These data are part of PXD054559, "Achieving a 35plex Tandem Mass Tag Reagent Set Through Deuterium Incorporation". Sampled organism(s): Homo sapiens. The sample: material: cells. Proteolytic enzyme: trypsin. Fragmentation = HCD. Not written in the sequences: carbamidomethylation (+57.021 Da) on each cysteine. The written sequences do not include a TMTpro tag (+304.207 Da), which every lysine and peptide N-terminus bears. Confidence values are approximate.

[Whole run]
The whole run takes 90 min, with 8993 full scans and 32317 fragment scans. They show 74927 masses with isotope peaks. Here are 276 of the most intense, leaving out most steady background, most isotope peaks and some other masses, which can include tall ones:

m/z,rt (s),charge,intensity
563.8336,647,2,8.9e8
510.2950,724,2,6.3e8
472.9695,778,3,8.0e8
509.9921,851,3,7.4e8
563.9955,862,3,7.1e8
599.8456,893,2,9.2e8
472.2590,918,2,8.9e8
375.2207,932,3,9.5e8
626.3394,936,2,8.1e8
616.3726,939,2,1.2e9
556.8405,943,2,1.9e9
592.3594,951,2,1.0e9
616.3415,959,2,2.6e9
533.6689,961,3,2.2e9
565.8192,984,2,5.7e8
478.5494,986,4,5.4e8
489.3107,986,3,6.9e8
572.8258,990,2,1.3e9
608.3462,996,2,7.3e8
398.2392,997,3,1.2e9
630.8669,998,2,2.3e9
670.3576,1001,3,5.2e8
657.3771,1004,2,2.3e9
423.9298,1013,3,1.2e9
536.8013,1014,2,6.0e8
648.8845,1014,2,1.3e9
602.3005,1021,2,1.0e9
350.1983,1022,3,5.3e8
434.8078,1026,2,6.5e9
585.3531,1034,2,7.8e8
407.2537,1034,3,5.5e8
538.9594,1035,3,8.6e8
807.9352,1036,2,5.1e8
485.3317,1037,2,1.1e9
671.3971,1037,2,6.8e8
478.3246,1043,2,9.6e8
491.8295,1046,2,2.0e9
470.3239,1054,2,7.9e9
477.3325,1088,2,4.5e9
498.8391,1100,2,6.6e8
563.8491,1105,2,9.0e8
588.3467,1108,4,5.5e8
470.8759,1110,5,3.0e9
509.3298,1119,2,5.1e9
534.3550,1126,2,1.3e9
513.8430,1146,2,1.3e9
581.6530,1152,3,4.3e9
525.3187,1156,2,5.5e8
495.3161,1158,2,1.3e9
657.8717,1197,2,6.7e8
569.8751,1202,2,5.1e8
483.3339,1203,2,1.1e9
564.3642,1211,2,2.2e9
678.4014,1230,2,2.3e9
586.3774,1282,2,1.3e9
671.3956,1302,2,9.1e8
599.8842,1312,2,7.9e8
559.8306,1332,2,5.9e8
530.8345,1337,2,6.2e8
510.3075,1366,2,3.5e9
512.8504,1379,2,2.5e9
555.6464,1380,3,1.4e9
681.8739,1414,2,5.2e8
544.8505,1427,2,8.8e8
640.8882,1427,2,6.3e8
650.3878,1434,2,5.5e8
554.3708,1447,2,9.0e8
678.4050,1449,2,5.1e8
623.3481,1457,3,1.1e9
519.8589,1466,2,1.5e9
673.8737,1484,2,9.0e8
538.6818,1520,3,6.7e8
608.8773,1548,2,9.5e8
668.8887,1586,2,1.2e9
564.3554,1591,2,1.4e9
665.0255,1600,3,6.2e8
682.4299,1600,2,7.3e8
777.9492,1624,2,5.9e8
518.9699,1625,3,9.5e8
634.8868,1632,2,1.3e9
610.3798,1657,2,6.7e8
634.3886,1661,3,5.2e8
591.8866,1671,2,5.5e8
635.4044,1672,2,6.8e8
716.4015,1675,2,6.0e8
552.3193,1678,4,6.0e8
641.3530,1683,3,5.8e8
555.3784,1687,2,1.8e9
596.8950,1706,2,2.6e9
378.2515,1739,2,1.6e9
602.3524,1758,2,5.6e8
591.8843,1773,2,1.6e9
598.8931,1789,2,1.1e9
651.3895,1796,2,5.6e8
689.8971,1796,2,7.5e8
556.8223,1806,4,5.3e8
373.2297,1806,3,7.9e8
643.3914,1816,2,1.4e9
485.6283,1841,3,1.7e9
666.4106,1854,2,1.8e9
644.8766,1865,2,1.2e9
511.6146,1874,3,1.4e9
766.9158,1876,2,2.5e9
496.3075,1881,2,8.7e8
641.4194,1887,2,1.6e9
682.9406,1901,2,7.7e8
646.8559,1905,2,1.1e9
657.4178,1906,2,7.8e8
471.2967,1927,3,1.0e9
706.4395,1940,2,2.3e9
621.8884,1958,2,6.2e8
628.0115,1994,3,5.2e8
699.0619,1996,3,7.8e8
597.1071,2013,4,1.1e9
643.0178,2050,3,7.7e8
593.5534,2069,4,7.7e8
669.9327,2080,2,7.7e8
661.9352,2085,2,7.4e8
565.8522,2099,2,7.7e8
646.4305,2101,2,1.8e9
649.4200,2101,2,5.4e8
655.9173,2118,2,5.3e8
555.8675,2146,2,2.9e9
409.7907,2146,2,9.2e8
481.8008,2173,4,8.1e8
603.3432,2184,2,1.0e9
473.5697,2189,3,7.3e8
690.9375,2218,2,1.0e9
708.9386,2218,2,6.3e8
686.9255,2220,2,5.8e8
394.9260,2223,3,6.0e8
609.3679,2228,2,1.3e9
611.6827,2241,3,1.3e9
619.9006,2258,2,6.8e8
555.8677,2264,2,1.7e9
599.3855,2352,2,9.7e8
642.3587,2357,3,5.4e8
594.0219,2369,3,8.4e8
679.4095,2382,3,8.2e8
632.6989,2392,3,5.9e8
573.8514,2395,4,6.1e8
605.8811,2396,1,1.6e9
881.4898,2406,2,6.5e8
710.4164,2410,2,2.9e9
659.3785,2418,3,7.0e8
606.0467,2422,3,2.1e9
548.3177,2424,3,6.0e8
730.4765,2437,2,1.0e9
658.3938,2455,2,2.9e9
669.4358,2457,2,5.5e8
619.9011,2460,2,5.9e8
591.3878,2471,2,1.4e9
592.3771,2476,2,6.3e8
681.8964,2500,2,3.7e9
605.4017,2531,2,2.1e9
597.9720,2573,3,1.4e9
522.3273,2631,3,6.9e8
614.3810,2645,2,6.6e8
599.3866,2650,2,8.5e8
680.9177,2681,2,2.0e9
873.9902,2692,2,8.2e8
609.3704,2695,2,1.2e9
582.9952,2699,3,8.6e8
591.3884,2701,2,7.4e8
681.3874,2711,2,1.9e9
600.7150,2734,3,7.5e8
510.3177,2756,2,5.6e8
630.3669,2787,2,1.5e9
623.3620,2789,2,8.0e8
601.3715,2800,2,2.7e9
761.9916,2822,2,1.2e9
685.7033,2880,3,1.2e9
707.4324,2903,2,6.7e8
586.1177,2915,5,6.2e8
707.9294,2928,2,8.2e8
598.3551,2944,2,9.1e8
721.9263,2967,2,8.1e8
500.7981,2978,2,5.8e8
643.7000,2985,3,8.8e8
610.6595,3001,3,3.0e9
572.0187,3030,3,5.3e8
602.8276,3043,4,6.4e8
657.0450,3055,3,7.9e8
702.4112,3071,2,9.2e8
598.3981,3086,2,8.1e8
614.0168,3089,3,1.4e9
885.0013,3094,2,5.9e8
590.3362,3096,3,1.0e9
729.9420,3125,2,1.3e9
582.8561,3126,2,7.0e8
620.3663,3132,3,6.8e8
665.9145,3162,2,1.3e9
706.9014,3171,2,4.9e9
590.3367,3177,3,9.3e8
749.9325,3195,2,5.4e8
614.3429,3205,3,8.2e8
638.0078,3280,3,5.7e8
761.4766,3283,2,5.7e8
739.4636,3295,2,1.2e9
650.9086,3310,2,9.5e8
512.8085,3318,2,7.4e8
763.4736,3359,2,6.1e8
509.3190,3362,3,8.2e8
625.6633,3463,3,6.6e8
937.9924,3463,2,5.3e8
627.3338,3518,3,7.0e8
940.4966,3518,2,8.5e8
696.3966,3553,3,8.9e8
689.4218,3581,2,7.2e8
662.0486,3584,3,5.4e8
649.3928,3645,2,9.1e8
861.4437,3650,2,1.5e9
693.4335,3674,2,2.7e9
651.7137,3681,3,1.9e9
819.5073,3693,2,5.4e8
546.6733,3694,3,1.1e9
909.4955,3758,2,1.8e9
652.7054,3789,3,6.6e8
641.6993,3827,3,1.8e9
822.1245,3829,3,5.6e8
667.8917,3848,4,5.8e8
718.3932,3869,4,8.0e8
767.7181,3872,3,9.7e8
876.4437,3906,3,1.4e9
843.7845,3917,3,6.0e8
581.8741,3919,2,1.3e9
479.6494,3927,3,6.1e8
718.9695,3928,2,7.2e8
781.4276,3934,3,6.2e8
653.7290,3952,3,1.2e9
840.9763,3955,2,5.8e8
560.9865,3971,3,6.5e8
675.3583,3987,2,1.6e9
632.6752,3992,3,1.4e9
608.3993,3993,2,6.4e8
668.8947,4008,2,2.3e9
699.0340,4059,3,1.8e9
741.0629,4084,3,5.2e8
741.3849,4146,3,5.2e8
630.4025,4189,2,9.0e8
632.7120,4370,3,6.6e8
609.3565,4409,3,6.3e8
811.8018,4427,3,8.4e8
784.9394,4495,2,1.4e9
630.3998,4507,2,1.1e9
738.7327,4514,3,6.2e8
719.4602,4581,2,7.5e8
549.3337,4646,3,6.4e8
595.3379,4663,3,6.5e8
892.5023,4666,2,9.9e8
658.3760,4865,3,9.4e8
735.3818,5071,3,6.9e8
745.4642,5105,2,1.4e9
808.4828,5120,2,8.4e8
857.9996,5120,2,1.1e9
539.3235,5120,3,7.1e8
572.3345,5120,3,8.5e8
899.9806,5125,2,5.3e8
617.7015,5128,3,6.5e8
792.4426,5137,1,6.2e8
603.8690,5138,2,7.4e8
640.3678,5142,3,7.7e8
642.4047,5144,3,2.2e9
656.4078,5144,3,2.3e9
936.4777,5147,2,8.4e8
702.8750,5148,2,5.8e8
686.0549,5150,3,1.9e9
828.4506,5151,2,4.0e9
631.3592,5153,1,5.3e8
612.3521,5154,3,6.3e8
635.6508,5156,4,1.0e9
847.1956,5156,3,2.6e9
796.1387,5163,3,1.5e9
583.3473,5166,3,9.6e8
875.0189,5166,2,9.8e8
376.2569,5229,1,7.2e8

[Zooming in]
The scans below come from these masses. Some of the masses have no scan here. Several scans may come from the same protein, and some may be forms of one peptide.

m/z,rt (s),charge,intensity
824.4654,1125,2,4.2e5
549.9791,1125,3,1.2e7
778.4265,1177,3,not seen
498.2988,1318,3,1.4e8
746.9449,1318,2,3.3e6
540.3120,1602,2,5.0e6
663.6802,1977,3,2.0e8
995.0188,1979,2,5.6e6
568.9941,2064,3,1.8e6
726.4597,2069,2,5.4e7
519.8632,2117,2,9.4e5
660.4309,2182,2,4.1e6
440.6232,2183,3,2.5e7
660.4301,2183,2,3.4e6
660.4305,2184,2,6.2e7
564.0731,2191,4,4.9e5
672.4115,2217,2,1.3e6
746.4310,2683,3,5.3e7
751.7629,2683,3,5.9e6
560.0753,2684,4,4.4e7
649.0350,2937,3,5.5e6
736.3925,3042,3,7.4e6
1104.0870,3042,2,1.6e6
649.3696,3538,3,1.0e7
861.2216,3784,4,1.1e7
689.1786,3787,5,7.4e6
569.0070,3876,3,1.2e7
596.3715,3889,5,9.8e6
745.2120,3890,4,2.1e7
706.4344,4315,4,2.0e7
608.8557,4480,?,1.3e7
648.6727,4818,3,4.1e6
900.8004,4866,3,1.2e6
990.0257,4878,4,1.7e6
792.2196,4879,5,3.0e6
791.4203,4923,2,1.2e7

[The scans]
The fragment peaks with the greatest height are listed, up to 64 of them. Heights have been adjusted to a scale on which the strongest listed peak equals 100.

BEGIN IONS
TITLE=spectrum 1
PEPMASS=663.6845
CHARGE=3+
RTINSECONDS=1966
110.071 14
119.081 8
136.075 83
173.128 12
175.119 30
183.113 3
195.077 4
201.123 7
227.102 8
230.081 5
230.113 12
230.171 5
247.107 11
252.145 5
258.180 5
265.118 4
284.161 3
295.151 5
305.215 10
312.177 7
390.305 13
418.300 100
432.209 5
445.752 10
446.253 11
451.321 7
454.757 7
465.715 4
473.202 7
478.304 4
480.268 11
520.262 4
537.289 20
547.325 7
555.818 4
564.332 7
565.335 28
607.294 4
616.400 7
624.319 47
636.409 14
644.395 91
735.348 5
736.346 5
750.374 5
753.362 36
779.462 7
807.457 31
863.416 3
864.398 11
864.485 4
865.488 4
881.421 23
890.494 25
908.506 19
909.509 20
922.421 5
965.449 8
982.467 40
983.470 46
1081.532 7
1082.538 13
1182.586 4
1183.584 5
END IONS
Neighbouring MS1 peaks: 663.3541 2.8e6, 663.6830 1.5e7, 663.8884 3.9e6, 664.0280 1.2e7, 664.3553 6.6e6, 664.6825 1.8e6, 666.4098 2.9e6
Matches:
#1 LPEYTVTQESGPAHR | near certain, 99%
Assignments: 110.071 [H immonium], 136.075 [Y immonium], 173.128 [int TV-CO], 175.119 [y(1)], 183.113 [int TV-H2O], 201.123 [int TV], 227.102 [int PE], 230.113 [int TQ], 247.107 [int YT-H2O], 265.118 [int YT], 295.151 [y(2)-NH3], 305.215 [tag ion], 312.177 [y(2)], 390.305 [a(1)], 418.300 [b(1)], 432.209 [y(8)-H2O++], 480.268 [y(4)], 520.262 [y(5)-NH3], 537.289 [y(5)], 607.294 [y(6)-NH3], 616.400 [a(3)], 624.319 [y(6)], 644.395 [b(3)], 735.348 [y(7)-H2O], 753.362 [y(7)], 779.462 [a(4)], 807.457 [b(4)], 863.416 [y(8)-H2O], 864.398 [y(8)-NH3], 881.421 [y(8)], 890.494 [b(5)-H2O], 908.506 [b(5)], 909.509 [b(5) 13C], 965.449 [y(9)-NH3], 982.467 [y(9)], 983.470 [y(9) 13C], 1081.532 [y(10)], 1182.586 [y(11)], 1183.584 [y(11) 13C]

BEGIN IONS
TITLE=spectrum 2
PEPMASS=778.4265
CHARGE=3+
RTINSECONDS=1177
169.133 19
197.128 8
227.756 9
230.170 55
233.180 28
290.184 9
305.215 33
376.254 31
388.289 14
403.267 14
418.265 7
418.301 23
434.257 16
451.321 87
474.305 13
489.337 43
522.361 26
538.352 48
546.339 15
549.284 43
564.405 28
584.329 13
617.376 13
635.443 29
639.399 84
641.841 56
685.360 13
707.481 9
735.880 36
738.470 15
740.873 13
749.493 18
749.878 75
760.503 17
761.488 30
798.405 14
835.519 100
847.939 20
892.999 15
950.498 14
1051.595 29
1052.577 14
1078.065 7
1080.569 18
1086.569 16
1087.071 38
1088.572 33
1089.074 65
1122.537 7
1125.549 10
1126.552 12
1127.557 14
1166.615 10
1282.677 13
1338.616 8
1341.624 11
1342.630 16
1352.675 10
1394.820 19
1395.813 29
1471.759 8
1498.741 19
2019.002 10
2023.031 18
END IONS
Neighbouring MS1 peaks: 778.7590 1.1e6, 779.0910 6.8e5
Matches:
#1 EDKGEDSEPVTSK | near certain, 99%
Assignments: 169.133 [int PV-CO], 197.128 [int PV], 305.215 [tag ion], 418.265 [y(5)++], 434.257 [b(1)], 451.321 [y(1)], 538.352 [y(2)], 549.284 [b(2)], 584.329 [b(5)++], 639.399 [y(3)], 641.841 [b(6)++], 685.360 [b(7)++], 738.470 [y(4)], 740.873 [b(8)-H2O++], 749.878 [b(8)++], 798.405 [b(9)++], 835.519 [y(5)], 847.939 [b(10)++], 892.999 [y(11)++], 1051.595 [y(7)], 1166.615 [y(8)], 1282.677 [b(6)], 1352.675 [y(10)], 1498.741 [b(8)]

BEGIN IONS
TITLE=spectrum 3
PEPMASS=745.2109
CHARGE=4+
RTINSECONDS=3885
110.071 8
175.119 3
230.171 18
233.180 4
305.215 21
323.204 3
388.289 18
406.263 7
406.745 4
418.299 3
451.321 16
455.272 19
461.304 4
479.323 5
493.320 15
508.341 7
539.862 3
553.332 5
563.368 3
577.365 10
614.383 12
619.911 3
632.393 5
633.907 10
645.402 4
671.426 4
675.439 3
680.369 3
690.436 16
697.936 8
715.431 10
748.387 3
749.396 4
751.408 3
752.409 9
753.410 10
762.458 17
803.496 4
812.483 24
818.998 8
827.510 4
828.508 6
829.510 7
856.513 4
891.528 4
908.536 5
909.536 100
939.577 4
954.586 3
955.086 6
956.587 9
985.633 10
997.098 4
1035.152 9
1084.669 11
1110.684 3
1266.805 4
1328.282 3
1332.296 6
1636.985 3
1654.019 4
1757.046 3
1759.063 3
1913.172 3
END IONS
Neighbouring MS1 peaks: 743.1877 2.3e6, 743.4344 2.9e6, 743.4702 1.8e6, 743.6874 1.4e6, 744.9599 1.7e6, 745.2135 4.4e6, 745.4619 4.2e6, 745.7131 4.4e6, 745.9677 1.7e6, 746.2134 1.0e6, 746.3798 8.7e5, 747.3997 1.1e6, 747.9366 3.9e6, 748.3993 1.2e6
Matches:
#1 TFKPAIQELKPPTYK | near certain, 99%
Assignments: 305.215 [tag ion], 406.263 [b(1)], 406.745 [y(4)++], 451.321 [y(1)], 455.272 [y(5)++], 493.320 [b(3)++], 553.332 [b(2)], 577.365 [b(5)++], 614.383 [y(2)], 633.907 [b(6)++], 671.426 [y(6)++], 675.439 [int ELK], 690.436 [b(10)+++], 697.936 [b(7)++], 715.431 [y(3)], 762.458 [b(8)++], 803.496 [int QELK], 812.483 [y(4)], 818.998 [b(9)++], 856.513 [y(9)++], 891.528 [y(5)-H2O], 909.536 [y(5)], 939.577 [y(11)-H2O++], 985.633 [b(3)], 997.098 [y(12)++], 1035.152 [b(10)++], 1266.805 [b(6)], 1636.985 [b(9)]

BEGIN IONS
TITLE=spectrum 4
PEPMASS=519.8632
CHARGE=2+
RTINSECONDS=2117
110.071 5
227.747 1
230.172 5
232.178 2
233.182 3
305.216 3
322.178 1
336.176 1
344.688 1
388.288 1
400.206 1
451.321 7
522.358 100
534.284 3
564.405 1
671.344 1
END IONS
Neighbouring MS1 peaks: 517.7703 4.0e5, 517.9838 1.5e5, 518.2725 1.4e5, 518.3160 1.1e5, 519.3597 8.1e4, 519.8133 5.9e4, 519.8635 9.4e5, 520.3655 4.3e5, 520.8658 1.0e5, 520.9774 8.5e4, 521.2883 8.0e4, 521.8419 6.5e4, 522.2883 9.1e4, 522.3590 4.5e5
Matches: no reliable match

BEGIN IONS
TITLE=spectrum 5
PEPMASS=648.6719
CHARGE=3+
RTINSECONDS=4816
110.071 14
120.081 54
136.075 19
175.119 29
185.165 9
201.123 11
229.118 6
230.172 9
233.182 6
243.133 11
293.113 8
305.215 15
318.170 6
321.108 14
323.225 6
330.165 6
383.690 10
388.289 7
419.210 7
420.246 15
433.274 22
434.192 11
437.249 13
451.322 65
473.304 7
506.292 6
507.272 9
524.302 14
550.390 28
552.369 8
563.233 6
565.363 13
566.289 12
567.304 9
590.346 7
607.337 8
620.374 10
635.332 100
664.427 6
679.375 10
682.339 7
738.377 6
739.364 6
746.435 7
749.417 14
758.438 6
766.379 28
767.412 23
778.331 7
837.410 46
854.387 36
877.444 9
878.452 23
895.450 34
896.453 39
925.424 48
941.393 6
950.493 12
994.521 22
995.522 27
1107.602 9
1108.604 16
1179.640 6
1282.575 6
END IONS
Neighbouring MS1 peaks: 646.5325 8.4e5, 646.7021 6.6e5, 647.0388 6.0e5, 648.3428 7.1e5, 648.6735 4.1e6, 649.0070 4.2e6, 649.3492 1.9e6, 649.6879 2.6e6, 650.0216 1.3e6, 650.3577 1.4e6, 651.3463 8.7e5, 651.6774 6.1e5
Matches:
#1 DSQMALVESLEYVR | near certain, 99%
Assignments: 136.075 [Y immonium], 175.119 [y(1)], 305.215 [tag ion], 330.165 [int ESL], 420.246 [b(1)], 437.249 [y(3)], 507.272 [b(2)], 566.289 [y(4)], 607.337 [a(3)], 635.332 [b(3)], 679.375 [y(5)], 738.377 [a(4)], 766.379 [b(4)], 837.410 [b(5)], 877.444 [y(7)-H2O], 895.450 [y(7)], 896.453 [y(7) 13C], 950.493 [b(6)], 994.521 [y(8)], 995.522 [y(8) 13C], 1107.602 [y(9)]

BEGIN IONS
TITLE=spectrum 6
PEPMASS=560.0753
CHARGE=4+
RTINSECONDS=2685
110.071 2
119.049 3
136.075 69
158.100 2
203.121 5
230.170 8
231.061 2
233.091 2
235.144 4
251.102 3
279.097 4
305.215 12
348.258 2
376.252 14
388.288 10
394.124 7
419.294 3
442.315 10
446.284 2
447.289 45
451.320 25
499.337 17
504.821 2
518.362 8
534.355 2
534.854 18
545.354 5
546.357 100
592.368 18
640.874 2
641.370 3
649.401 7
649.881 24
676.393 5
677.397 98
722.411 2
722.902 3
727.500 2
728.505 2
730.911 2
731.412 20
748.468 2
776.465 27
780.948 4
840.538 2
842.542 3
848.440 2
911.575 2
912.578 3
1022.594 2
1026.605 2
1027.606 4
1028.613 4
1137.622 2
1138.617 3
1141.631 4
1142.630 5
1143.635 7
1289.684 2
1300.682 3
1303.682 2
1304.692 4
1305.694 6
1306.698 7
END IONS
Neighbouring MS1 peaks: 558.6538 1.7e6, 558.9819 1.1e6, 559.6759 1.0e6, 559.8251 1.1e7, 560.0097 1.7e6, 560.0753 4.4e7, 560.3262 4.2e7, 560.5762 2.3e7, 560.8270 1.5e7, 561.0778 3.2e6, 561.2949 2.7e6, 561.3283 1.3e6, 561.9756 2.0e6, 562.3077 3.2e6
Matches:
#1 AAVMVYDDANKK | near certain, 99%
Assignments: 136.075 [Y immonium], 231.061 [int DD], 251.102 [int YD-CO], 279.097 [int YD], 305.215 [tag ion], 348.258 [a(1)], 376.252 [b(1)], 394.124 [int YDD], 419.294 [a(2)], 442.315 [y(2)++], 447.289 [b(2)], 451.320 [y(1)], 499.337 [y(3)++], 518.362 [a(3)], 534.854 [y(4)++], 546.357 [b(3)], 592.368 [y(5)++], 640.874 [y(6)-H2O++], 641.370 [y(6)-NH3++], 649.401 [a(4)], 649.881 [y(6)++], 677.397 [b(4)], 722.411 [y(7)-H2O++], 722.902 [y(7)-NH3++], 731.412 [y(7)++], 748.468 [a(5)], 776.465 [b(5)], 780.948 [y(8)++]

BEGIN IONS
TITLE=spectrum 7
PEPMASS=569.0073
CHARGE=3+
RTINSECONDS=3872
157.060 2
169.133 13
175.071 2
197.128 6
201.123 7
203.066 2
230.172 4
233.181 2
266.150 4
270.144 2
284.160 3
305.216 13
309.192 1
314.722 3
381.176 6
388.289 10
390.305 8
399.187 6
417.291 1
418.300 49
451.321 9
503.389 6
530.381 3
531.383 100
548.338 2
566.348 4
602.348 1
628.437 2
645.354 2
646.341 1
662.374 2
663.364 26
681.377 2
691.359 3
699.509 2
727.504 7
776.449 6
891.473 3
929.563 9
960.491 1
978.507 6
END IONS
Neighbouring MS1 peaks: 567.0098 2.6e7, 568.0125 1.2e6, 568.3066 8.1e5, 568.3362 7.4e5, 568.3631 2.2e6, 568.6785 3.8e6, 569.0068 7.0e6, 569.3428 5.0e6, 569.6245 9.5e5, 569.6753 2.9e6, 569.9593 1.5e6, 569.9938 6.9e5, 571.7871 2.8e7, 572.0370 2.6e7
Matches:
#1 LIPVSDIN[Ammonia-loss]DK | likely, 75%
#2 none of these | long shot, 25%
Assignments: 169.133 [int PV-CO], 175.071 [int SD-CO], 197.128 [int PV], 203.066 [int SD], 266.150 [int PVS-H2O], 284.160 [int PVS], 305.216 [tag ion], 390.305 [a(1)], 399.187 [int PVSD], 418.300 [b(1)], 451.321 [y(1)], 503.389 [a(2)], 531.383 [b(2)], 548.338 [y(2)-H2O], 566.348 [y(2)], 628.437 [b(3)], 645.354 [y(3)-H2O], 646.341 [y(3)-NH3], 663.364 [y(3)], 699.509 [a(4)], 727.504 [b(4)], 776.449 [y(4)], 891.473 [y(5)], 929.563 [b(6)], 960.491 [y(6)-H2O], 978.507 [y(6)]

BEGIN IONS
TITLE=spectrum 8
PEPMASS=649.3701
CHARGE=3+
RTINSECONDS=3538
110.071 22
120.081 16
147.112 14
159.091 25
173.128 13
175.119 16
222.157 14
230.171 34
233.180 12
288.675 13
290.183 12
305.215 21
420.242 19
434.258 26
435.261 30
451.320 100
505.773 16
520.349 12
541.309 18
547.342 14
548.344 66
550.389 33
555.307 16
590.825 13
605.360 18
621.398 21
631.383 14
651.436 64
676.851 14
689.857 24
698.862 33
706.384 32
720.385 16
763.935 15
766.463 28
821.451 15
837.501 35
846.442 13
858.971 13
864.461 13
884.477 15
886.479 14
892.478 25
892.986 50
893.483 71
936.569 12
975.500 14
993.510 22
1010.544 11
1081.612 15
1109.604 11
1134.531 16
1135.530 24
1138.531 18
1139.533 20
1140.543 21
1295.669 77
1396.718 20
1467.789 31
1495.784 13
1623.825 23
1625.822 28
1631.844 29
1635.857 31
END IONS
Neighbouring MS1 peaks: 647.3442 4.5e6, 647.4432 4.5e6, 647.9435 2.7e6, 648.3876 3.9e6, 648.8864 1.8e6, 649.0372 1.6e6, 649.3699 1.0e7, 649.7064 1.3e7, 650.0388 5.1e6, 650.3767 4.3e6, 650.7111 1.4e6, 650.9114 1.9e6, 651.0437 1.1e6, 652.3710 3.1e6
Matches:
#1 DRFWTVADTVK | near certain, 99%
Assignments: 120.081 [F immonium], 159.091 [W immonium], 288.675 [b(2)++], 305.215 [tag ion], 420.242 [b(1)], 451.320 [y(1)], 505.773 [b(5)++], 548.344 [a(2)], 550.389 [y(2)], 555.307 [b(6)++], 590.825 [b(7)++], 651.436 [y(3)], 689.857 [b(9)-H2O++], 698.862 [b(9)++], 706.384 [b(3)-NH3], 763.935 [y(10)++], 766.463 [y(4)], 837.501 [y(5)], 936.569 [y(6)], 993.510 [b(5)-NH3], 1010.544 [b(5)], 1081.612 [a(6)], 1109.604 [b(6)], 1295.669 [b(8)], 1396.718 [b(9)], 1467.789 [a(10)], 1495.784 [b(10)]

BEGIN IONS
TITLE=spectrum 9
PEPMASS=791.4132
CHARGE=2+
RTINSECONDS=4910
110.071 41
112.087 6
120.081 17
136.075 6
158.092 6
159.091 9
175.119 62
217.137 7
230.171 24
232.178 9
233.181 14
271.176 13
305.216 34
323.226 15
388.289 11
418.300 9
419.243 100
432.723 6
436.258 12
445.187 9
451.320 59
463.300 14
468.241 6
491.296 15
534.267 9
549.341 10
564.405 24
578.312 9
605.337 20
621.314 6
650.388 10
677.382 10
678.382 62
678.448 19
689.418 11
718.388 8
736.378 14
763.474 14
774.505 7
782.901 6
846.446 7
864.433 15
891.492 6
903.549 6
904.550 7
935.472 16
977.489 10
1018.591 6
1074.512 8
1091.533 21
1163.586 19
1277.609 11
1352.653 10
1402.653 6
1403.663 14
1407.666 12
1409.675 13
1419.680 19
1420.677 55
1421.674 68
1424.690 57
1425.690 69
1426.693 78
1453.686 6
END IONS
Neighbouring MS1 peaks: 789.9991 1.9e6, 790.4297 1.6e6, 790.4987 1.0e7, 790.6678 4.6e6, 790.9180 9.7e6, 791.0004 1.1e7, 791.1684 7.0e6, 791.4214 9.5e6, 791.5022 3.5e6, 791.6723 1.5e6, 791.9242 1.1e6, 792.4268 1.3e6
Matches:
#1 WNMQALDMIR | near certain, 99%
Assignments: 112.087 [R-NH3 immonium], 158.092 [y(1)-NH3], 159.091 [W immonium], 175.119 [y(1)], 271.176 [y(2)-NH3], 305.216 [tag ion], 419.243 [y(3)], 445.187 [int NMQA], 463.300 [a(1)], 491.296 [b(1)], 534.267 [y(4)], 605.337 [b(2)], 718.388 [y(6)], 736.378 [b(3)], 782.901 [prec-NH3++], 846.446 [y(7)], 864.433 [b(4)], 935.472 [b(5)], 977.489 [y(8)], 1074.512 [y(9)-NH3], 1091.533 [y(9)], 1163.586 [b(7)], 1277.609 [b(8)-NH3]

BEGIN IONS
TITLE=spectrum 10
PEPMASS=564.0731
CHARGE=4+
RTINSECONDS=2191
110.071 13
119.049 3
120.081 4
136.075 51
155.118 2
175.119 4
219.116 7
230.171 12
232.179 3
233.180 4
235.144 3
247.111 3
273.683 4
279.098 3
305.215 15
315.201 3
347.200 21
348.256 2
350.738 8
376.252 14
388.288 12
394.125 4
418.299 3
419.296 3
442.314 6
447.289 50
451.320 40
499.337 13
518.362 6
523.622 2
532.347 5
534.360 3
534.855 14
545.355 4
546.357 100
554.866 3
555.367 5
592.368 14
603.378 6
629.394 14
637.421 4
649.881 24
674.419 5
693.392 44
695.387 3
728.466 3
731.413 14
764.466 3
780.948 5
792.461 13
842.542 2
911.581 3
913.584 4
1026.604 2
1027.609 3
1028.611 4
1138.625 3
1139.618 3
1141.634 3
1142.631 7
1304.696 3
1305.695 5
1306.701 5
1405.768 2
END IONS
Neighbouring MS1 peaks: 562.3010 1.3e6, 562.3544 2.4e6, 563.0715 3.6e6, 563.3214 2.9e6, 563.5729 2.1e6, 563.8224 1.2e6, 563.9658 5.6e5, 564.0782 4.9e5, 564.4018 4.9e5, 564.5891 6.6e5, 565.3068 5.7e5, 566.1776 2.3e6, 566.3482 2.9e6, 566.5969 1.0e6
Compared with scan 6, this peptide measures about 15.99 Da heavier. The peaks in common include that scan's y(1), y(2)++, y(3)++, y(4)++, y(5)++, y(6)++, y(7)++ and y(8)++. Shifted by that mass: scan 6's b(4) to 693.392, b(5) to 792.461.
Matches:
#1 AAVM[Oxidation]VYDDANKK | near certain, 99%
Assignments: 136.075 [Y immonium], 219.116 [int VM[Oxidation]-CO], 247.111 [int VM[Oxidation]], 279.098 [int YD], 305.215 [tag ion], 348.256 [a(1)], 376.252 [b(1)], 394.125 [int YDD], 419.296 [a(2)], 442.314 [y(2)++], 447.289 [b(2)], 451.320 [y(1)], 499.337 [y(3)++], 518.362 [a(3)], 534.855 [y(4)++], 546.357 [b(3)], 592.368 [y(5)++], 629.394 [b(4)-CH4SO], 649.881 [y(6)++], 693.392 [b(4)], 728.466 [b(5)-CH4SO], 731.413 [y(7)++], 764.466 [a(5)], 780.948 [y(8)++], 792.461 [b(5)]

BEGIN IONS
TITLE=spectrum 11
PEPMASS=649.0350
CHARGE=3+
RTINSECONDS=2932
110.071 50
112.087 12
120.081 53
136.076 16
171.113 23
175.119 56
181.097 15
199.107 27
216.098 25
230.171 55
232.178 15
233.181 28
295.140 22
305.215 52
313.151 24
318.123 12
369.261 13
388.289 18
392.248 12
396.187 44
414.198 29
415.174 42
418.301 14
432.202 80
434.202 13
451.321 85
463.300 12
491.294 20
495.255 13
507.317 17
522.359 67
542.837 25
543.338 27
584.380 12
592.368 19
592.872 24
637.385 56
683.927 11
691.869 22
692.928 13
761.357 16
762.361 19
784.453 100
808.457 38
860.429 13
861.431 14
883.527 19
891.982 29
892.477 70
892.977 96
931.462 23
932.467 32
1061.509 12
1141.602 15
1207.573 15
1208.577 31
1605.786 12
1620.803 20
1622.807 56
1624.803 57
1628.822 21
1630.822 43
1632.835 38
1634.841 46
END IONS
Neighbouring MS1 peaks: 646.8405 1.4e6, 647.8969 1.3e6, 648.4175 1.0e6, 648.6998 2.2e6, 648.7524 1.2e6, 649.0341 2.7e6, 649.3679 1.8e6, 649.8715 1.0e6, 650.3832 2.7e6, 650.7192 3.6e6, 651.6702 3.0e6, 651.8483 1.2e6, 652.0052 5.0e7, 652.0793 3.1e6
Matches:
#1 KFEAVLSEPCR as its M+1 isotope | near certain, 99%
Assignments: 112.087 [R-NH3 immonium], 120.081 [F immonium], 175.119 [y(1)], 305.215 [tag ion], 318.123 [y(2)-NH3], 369.261 [b(1)++], 415.174 [y(3)-NH3], 432.202 [y(3)], 507.317 [b(3)++], 542.837 [b(4)++], 543.338 [b(4)++ 13C], 592.368 [b(5)++], 592.872 [b(5)++ 13C], 761.357 [y(6)], 762.361 [y(6) 13C], 860.429 [y(7)], 861.431 [y(7) 13C], 931.462 [y(8)], 932.467 [y(8) 13C], 1207.573 [y(10)], 1208.577 [y(10) 13C]

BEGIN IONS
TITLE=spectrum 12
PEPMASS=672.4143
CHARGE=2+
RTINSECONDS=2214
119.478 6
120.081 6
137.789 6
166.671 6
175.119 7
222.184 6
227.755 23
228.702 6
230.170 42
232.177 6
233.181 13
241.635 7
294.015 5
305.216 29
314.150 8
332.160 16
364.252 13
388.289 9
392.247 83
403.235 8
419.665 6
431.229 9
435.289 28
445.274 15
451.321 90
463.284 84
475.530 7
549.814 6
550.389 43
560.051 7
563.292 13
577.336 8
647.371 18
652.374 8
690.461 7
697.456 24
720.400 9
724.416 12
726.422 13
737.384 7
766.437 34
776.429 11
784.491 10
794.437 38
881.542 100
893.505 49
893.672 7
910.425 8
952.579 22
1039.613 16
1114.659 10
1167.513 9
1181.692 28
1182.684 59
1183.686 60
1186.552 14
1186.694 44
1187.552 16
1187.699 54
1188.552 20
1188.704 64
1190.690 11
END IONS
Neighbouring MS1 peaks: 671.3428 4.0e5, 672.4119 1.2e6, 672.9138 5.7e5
Matches:
#1 SAPSFVK | near certain, 99%
Assignments: 120.081 [F immonium], 305.216 [tag ion], 314.150 [int PSF-H2O], 332.160 [int PSF], 364.252 [a(1)], 392.247 [b(1)], 431.229 [int PSFV], 435.289 [a(2)], 445.274 [b(2)-H2O], 451.321 [y(1)], 463.284 [b(2)], 550.389 [y(2)], 647.371 [b(4)], 697.456 [y(3)], 766.437 [a(5)], 776.429 [b(5)-H2O], 784.491 [y(4)], 794.437 [b(5)], 881.542 [y(5)], 893.505 [b(6)], 952.579 [y(6)]

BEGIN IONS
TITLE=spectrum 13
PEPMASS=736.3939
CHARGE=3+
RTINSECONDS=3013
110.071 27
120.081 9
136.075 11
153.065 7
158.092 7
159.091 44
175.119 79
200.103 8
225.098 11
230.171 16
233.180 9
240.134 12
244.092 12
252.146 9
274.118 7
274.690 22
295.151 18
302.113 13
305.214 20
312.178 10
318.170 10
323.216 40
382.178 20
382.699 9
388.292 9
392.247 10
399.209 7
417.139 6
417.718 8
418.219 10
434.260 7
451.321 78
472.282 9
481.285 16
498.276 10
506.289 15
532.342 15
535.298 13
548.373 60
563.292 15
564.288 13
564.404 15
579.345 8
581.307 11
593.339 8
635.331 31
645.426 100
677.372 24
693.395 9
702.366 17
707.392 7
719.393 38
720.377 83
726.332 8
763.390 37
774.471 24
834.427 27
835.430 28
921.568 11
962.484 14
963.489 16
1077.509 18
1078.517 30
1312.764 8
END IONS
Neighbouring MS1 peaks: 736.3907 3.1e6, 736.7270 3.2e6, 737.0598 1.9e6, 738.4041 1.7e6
Matches:
#1 SGGEQAQDWDALPPK | near certain, 99%
Assignments: 159.091 [W immonium], 244.092 [int GGE], 274.690 [y(2)++], 305.214 [tag ion], 323.216 [y(3)++], 392.247 [b(1)], 417.139 [int DWD], 451.321 [y(1)], 506.289 [b(3)], 548.373 [y(2)], 635.331 [b(4)], 645.426 [y(3)], 763.390 [b(5)], 834.427 [b(6)], 835.430 [b(6) 13C], 962.484 [b(7)], 963.489 [b(7) 13C], 1077.509 [b(8)]

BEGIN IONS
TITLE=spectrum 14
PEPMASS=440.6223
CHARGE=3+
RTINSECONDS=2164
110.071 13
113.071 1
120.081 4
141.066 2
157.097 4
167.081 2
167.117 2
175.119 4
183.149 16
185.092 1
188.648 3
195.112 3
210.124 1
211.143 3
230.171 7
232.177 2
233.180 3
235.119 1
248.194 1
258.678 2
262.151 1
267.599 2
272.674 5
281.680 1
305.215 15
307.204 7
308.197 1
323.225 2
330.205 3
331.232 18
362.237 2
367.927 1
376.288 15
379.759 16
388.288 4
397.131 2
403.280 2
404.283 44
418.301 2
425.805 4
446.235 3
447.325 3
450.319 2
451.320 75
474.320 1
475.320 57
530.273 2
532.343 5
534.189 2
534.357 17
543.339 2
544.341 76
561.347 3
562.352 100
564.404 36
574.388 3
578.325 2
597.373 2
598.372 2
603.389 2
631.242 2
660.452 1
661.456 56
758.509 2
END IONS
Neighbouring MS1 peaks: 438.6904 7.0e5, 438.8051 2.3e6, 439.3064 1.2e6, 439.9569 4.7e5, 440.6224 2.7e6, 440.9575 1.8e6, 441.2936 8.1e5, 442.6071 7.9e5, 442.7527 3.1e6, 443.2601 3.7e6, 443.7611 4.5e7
Matches:
#1 VASPPIK | near certain, 99%
Assignments: 157.097 [int SP-CO], 167.081 [int SP-H2O], 167.117 [int PP-CO], 183.149 [int PI-CO], 185.092 [int SP], 195.112 [int PP], 211.143 [int PI], 305.215 [tag ion], 308.197 [int PPI], 331.232 [y(3)++], 376.288 [a(1)], 379.759 [y(4)++], 404.283 [b(1)], 447.325 [a(2)], 451.320 [y(1)], 475.320 [b(2)], 534.357 [a(3)], 544.341 [b(3)-H2O], 562.352 [b(3)], 564.404 [y(2)], 661.456 [y(3)], 758.509 [y(4)]

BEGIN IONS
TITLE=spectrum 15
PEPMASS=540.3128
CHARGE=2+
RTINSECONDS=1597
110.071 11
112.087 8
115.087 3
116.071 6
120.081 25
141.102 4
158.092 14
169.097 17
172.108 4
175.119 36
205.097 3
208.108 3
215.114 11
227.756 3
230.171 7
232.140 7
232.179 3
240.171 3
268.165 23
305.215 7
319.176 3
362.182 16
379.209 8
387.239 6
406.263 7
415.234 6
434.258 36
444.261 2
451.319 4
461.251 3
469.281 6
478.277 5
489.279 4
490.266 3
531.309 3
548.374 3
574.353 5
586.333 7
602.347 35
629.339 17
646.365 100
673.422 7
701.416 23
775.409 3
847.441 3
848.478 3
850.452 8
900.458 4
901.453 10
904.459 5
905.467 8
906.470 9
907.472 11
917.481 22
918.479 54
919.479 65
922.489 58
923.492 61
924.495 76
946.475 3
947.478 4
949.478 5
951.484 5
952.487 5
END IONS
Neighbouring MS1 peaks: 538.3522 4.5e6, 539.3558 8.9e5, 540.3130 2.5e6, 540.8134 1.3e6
Matches:
#1 EPAVFGR | near certain, 99%
Assignments: 112.087 [R-NH3 immonium], 120.081 [F immonium], 158.092 [y(1)-NH3], 175.119 [y(1)], 215.114 [y(2)-NH3], 232.140 [y(2)], 268.165 [int PAV], 305.215 [tag ion], 362.182 [y(3)-NH3], 379.209 [y(3)], 406.263 [a(1)], 415.234 [int PAVF], 434.258 [b(1)], 461.251 [y(4)-NH3], 478.277 [y(4)], 531.309 [b(2)], 574.353 [a(3)], 602.347 [b(3)], 629.339 [y(6)-NH3], 646.365 [y(6)], 673.422 [a(4)], 701.416 [b(4)], 848.478 [b(5)]

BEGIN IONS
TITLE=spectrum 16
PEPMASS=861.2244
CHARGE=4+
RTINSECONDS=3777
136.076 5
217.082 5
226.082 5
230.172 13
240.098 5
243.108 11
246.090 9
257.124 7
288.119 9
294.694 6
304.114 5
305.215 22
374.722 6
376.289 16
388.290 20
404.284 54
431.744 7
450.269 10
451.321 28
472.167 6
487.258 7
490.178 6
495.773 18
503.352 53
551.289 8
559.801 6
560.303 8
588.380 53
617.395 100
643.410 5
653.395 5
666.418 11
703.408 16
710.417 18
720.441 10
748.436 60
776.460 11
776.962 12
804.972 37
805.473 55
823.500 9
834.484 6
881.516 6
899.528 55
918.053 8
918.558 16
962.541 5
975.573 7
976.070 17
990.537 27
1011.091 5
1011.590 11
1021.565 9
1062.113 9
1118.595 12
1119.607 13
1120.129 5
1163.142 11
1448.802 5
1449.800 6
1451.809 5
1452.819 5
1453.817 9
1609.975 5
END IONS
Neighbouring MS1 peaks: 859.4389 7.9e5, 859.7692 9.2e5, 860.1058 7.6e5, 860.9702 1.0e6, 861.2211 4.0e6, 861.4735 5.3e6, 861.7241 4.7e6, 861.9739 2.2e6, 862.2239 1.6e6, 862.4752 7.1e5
Matches:
#1 VVNMNQQSDTADLLGGYKPVDHK | near certain, 99%
Assignments: 136.076 [Y immonium], 217.082 [int DT], 243.108 [int NQ], 246.090 [int NM], 257.124 [int QQ], 288.119 [int DTA], 294.694 [y(2)++], 304.114 [int SDT], 305.215 [tag ion], 376.289 [a(1)], 404.284 [b(1)], 450.269 [y(5)++], 451.321 [y(1)], 503.352 [b(2)], 588.380 [y(2)], 617.395 [b(3)], 653.395 [int GYK], 666.418 [y(6)++], 703.408 [y(3)], 710.417 [int GGYK], 720.441 [a(4)], 748.436 [b(4)], 776.460 [y(8)++], 776.962 [y(8)++ 13C], 804.972 [y(9)++], 805.473 [y(9)++ 13C], 881.516 [y(5)-H2O], 899.528 [y(5)], 918.053 [y(11)++], 918.558 [y(11)++ 13C], 962.541 [a(6)], 975.573 [y(12)++], 990.537 [b(6)], 1011.091 [y(13)++], 1011.590 [y(13)++ 13C], 1118.595 [b(7)], 1119.607 [b(7) 13C]

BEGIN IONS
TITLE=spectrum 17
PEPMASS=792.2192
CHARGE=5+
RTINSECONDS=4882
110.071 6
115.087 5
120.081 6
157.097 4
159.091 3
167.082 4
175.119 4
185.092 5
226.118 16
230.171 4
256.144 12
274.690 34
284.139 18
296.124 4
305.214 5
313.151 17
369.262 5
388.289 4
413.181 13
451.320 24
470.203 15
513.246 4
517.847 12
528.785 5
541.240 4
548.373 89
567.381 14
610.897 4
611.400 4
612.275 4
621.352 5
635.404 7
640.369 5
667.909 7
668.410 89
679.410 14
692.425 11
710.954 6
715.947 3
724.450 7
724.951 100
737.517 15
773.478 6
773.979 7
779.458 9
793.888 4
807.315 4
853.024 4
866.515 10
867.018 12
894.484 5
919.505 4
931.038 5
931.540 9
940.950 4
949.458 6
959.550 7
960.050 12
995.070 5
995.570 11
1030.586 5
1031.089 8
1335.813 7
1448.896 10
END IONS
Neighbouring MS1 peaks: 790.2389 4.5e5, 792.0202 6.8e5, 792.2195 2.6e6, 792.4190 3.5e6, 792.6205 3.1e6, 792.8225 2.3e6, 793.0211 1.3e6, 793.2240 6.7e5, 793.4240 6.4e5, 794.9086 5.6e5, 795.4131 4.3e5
Matches:
#1 KPSLVSDLPWEGAAPQSPSFSGSEDSGSPK | near certain, 99%
Assignments: 120.081 [F immonium], 157.097 [int PS-CO], 159.091 [W immonium], 167.082 [int PS-H2O], 185.092 [int PS], 226.118 [int PQ], 256.144 [int PW-CO], 274.690 [y(2)++], 284.139 [int PW], 305.214 [tag ion], 313.151 [int PQS], 369.262 [b(1)++], 413.181 [int PWE], 451.320 [y(1)], 470.203 [int PWEG], 517.847 [b(4)++], 541.240 [int PWEGA], 548.373 [y(2)], 567.381 [b(5)++], 610.897 [b(6)++], 611.400 [b(6)++ 13C], 612.275 [int PWEGAA], 635.404 [y(3)], 668.410 [b(7)++], 692.425 [y(4)], 715.947 [b(8)-H2O++], 724.951 [b(8)++], 737.517 [b(1)], 773.478 [b(9)++], 773.979 [b(9)++ 13C], 779.458 [y(5)], 866.515 [b(10)++], 867.018 [b(10)++ 13C], 894.484 [y(6)], 931.038 [b(11)++], 931.540 [b(11)++ 13C], 940.950 [y(16)-NH3++], 949.458 [y(16)++], 959.550 [b(12)++], 960.050 [b(12)++ 13C], 995.070 [b(13)++], 995.570 [b(13)++ 13C], 1030.586 [b(14)++], 1031.089 [b(14)++ 13C], 1335.813 [b(7)], 1448.896 [b(8)]

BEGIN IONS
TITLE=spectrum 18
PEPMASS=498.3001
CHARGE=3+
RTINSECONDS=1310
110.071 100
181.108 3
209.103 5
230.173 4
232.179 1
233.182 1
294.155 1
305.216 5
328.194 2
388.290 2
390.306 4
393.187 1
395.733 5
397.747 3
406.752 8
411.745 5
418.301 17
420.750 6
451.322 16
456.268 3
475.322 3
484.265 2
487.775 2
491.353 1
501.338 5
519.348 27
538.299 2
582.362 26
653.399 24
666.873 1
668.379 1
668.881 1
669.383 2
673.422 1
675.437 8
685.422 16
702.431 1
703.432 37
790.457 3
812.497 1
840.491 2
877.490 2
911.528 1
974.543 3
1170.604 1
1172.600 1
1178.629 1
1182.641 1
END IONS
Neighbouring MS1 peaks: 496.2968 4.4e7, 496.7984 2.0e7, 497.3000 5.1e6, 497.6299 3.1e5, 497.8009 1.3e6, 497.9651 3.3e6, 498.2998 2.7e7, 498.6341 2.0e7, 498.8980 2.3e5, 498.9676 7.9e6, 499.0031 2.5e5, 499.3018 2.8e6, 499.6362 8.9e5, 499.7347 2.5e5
Matches:
#1 ITPSHAMK | near certain, 99%
Assignments: 110.071 [H immonium], 181.108 [int HA-CO], 209.103 [int HA], 305.216 [tag ion], 390.306 [a(1)], 393.187 [int PSHA], 395.733 [y(4)++], 411.745 [b(5)-H2O++], 418.301 [b(1)], 420.750 [b(5)++], 451.322 [y(1)], 456.268 [b(6)++], 487.775 [y(6)++], 491.353 [a(2)], 501.338 [b(2)-H2O], 519.348 [b(2)], 538.299 [y(7)++], 582.362 [y(2)], 653.399 [y(3)], 675.437 [a(4)], 685.422 [b(4)-H2O], 703.432 [b(4)], 790.457 [y(4)], 812.497 [a(5)], 840.491 [b(5)], 877.490 [y(5)], 911.528 [b(6)], 974.543 [y(6)]

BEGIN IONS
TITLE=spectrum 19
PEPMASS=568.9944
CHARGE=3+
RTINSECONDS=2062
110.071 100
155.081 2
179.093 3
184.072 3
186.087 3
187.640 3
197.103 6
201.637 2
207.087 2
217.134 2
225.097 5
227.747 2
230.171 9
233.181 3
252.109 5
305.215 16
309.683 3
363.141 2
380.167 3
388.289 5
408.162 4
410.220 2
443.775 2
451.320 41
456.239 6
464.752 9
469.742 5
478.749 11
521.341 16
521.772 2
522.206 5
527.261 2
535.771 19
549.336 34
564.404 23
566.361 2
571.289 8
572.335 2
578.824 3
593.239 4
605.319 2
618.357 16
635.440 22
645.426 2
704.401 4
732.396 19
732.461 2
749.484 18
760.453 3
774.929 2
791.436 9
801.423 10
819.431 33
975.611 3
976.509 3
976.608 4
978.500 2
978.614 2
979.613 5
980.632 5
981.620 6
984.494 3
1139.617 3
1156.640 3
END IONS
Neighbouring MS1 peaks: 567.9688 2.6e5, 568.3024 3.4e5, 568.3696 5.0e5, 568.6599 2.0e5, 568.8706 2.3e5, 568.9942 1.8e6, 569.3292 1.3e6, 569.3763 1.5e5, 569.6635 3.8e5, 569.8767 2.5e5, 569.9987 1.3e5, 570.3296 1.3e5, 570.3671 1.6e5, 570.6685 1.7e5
Matches:
#1 PFS[Dehydrated]NSHNALK | very likely, 90%
Assignments: 110.071 [H immonium], 184.072 [int S[Dehydrated]N], 186.087 [int NA], 197.103 [int SH-CO], 207.087 [int SH-H2O], 225.097 [int SH], 252.109 [int HN], 305.215 [tag ion], 408.162 [int S[Dehydrated]NSH], 443.775 [y(5)++], 451.320 [y(1)], 469.742 [b(6)-H2O++], 478.749 [b(6)++], 521.341 [a(2)], 527.261 [b(7)-NH3++], 535.771 [b(7)++], 549.336 [b(2)], 564.404 [y(2)], 571.289 [b(8)++], 578.824 [y(8)++], 618.357 [b(3)], 635.440 [y(3)], 704.401 [a(4)], 732.396 [b(4)], 732.461 [y(4)-NH3], 749.484 [y(4)], 791.436 [a(5)], 801.423 [b(5)-H2O], 819.431 [b(5)], 1139.617 [y(8)-NH3], 1156.640 [y(8)]

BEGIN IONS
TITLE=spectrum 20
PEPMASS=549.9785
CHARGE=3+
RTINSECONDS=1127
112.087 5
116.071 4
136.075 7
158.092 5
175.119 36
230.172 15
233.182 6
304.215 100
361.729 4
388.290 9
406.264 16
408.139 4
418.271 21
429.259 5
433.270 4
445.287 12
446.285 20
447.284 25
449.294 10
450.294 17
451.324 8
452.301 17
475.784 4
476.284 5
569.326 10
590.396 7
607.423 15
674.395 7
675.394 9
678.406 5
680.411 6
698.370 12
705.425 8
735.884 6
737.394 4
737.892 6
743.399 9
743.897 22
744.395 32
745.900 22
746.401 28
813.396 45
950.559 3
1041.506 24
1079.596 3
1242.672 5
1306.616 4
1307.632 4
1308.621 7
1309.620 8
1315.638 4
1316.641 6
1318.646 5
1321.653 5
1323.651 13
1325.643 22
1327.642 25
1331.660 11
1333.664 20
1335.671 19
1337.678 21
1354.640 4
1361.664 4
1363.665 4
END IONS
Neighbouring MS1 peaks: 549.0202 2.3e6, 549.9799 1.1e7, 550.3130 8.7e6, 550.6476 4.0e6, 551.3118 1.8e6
Matches:
#1 TYEDIDKR | near certain, 99%
Assignments: 112.087 [R-NH3 immonium], 136.075 [Y immonium], 158.092 [y(1)-NH3], 175.119 [y(1)], 304.215 [y(2)++], 361.729 [y(3)++], 406.264 [b(1)], 408.139 [int YED], 418.271 [y(4)++], 475.784 [y(5)++], 569.326 [b(2)], 590.396 [y(2)-NH3], 607.423 [y(2)], 698.370 [b(3)], 705.425 [y(3)-NH3], 813.396 [b(4)], 950.559 [y(5)], 1041.506 [b(6)], 1079.596 [y(6)], 1242.672 [y(7)]

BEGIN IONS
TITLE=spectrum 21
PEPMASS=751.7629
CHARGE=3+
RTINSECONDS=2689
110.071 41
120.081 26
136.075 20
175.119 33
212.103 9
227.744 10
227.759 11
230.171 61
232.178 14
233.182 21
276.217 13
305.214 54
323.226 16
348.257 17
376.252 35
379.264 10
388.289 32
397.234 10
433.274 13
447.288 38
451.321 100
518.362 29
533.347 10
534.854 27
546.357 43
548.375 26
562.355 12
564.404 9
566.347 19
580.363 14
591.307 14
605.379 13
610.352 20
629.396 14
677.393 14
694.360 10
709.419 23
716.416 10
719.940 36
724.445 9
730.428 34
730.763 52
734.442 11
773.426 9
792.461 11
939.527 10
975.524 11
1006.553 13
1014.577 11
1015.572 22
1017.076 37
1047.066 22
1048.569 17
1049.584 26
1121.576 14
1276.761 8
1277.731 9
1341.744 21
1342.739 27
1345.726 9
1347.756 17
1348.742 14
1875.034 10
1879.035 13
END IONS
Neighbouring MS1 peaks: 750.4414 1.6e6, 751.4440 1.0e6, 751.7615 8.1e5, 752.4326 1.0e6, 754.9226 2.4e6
Same neutral mass as scan 10, at another charge, but 8 min later. Recurring here: that scan's b(1), b(2), b(3), b(5), y(1) and y(4)++.
Matches:
#1 AAVM[Oxidation]VYDDANKK | near certain, 99%
Assignments: 136.075 [Y immonium], 305.214 [tag ion], 348.257 [a(1)], 376.252 [b(1)], 447.288 [b(2)], 451.321 [y(1)], 518.362 [a(3)], 534.854 [y(4)++], 546.357 [b(3)], 629.396 [b(4)-CH4SO], 730.428 [prec-CH4SO+++], 730.763 [prec-CH4SO+++ 13C], 792.461 [b(5)], 939.527 [y(11)++], 1006.553 [b(7)-CH4SO], 1121.576 [b(8)-CH4SO]

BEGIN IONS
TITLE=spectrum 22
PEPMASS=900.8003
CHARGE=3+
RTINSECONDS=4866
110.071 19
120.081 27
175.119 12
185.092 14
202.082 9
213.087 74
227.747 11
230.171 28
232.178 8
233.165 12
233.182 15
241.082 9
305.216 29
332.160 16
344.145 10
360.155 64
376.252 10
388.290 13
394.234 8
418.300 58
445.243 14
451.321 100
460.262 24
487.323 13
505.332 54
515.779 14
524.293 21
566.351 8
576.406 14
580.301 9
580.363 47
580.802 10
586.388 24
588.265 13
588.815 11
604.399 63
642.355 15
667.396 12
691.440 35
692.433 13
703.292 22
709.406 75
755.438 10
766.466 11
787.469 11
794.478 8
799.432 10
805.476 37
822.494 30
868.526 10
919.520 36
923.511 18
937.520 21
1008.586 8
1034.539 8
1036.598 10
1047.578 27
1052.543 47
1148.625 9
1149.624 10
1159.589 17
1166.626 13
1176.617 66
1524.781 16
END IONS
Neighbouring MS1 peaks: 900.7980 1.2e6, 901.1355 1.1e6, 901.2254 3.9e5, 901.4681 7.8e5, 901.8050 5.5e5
Matches:
#1 LSVSNNQEPDFIDDIEEK | near certain, 99%
Assignments: 120.081 [F immonium], 185.092 [int PD-CO], 202.082 [int SN], 213.087 [int PD], 305.216 [tag ion], 344.145 [int IDD], 360.155 [int PDF], 418.300 [b(1)], 451.321 [y(1)], 460.262 [y(5)-H2O++], 487.323 [b(2)-H2O], 505.332 [b(2)], 576.406 [a(3)], 580.363 [y(2)], 586.388 [b(3)-H2O], 588.265 [int PDFID], 604.399 [b(3)], 703.292 [int PDFIDD], 709.406 [y(3)], 787.469 [b(5)-H2O], 805.476 [b(5)], 822.494 [y(4)], 919.520 [b(6)], 937.520 [y(5)], 1034.539 [y(6)-H2O], 1047.578 [b(7)], 1052.543 [y(6)], 1148.625 [a(8)], 1149.624 [a(8) 13C], 1159.589 [b(8)-NH3], 1176.617 [b(8)], 1524.781 [y(10)]

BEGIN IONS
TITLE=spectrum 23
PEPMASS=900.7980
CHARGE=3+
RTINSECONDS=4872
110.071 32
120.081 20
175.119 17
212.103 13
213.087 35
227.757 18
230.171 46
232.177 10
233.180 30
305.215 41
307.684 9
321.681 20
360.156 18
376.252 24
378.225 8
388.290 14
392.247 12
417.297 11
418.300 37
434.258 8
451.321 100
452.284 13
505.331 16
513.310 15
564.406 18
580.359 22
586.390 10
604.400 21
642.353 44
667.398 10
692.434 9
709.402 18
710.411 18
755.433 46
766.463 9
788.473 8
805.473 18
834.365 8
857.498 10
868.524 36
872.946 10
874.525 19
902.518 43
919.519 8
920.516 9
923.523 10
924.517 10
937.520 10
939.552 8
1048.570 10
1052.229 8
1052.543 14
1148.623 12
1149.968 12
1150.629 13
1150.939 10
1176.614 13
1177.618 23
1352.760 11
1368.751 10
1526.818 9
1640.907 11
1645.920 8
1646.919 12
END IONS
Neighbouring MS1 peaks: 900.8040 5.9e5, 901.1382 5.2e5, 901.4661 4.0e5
The same precursor as scan 22 and at about the same time. The peaks in common include that scan's b(5), b(6), b(8), y(1), y(2), y(3), y(5) and y(6).
Matches:
#1 LSVSNNQEPDFIDDIEEK | near certain, 99%
Assignments: 120.081 [F immonium], 305.215 [tag ion], 360.156 [int PDF], 418.300 [b(1)], 451.321 [y(1)], 505.331 [b(2)], 580.359 [y(2)], 586.390 [b(3)-H2O], 604.400 [b(3)], 709.402 [y(3)], 805.473 [b(5)], 919.519 [b(6)], 920.516 [b(6) 13C], 937.520 [y(5)], 1052.543 [y(6)], 1148.623 [a(8)], 1176.614 [b(8)]

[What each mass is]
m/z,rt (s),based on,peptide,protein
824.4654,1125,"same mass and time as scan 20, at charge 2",TYEDIDKR,MRPS22
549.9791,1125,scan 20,TYEDIDKR,MRPS22
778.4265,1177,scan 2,EDKGEDSEPVTSK,ENAH
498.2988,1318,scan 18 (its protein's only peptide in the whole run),ITPSHAMK,SNRPB2 (rests on one peptide)
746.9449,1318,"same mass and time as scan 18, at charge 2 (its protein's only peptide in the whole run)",ITPSHAMK,SNRPB2 (rests on one peptide)
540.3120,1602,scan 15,EPAVFGR,KBTBD11
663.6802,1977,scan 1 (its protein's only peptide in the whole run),LPEYTVTQESGPAHR,TARBP2 (rests on one peptide)
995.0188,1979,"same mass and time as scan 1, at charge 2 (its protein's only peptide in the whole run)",LPEYTVTQESGPAHR,TARBP2 (rests on one peptide)
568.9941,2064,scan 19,PFS[Dehydrated]NSHNALK,CKB
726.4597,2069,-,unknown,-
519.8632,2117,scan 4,unknown,-
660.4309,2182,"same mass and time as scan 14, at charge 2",VASPPIK,PPAT
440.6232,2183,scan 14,VASPPIK,PPAT
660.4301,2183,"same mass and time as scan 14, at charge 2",VASPPIK,PPAT
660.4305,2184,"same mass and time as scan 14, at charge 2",VASPPIK,PPAT
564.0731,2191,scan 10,AAVM[Oxidation]VYDDANKK,ENAH
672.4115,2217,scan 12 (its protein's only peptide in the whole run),SAPSFVK,SHLD2 (rests on one peptide)
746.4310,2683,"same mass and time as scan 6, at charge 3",AAVMVYDDANKK,ENAH
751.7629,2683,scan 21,AAVM[Oxidation]VYDDANKK,ENAH
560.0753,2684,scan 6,AAVMVYDDANKK,ENAH
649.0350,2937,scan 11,KFEAVLSEPCR as its M+1 isotope,MDN1
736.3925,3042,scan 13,SGGEQAQDWDALPPK,EMG1
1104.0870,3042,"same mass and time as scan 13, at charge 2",SGGEQAQDWDALPPK,EMG1
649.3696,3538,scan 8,DRFWTVADTVK,MDN1
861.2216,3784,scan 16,VVNMNQQSDTADLLGGYKPVDHK,MDN1
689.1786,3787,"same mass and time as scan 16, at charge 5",VVNMNQQSDTADLLGGYKPVDHK,MDN1
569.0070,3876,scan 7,LIPVSDIN[Ammonia-loss]DK (uncertain),"PPAT, if the peptide is right"
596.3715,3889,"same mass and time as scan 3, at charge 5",TFKPAIQELKPPTYK,MRPS22
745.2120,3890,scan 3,TFKPAIQELKPPTYK,MRPS22
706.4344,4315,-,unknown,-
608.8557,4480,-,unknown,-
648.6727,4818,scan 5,DSQMALVESLEYVR,MDN1
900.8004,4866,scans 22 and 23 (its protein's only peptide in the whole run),LSVSNNQEPDFIDDIEEK,KMT2E (rests on one peptide)
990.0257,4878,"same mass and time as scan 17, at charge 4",KPSLVSDLPWEGAAPQSPSFSGSEDSGSPK,SNTB2
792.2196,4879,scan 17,KPSLVSDLPWEGAAPQSPSFSGSEDSGSPK,SNTB2
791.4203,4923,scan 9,WNMQALDMIR,MDN1

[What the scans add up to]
- Scans 2, 6, 10 and 21: 2 peptides of Protein enabled homolog (ENAH, Q8N8S7). These scans cover residues 11-22 and 471-483 of its 591 residues.
- Scans 3 and 20: 2 peptides of Small ribosomal subunit protein mS22 (MRPS22, P82650). These scans cover residues 90-104 and 249-256 of its 360 residues.
- Scans 5, 8, 9, 11 and 16: 5 peptides of Midasin (MDN1, Q9NU22). These scans cover residues 700-722, 2599-2608, 2725-2735, 3976-3986 and 4454-4467 of its 5596 residues.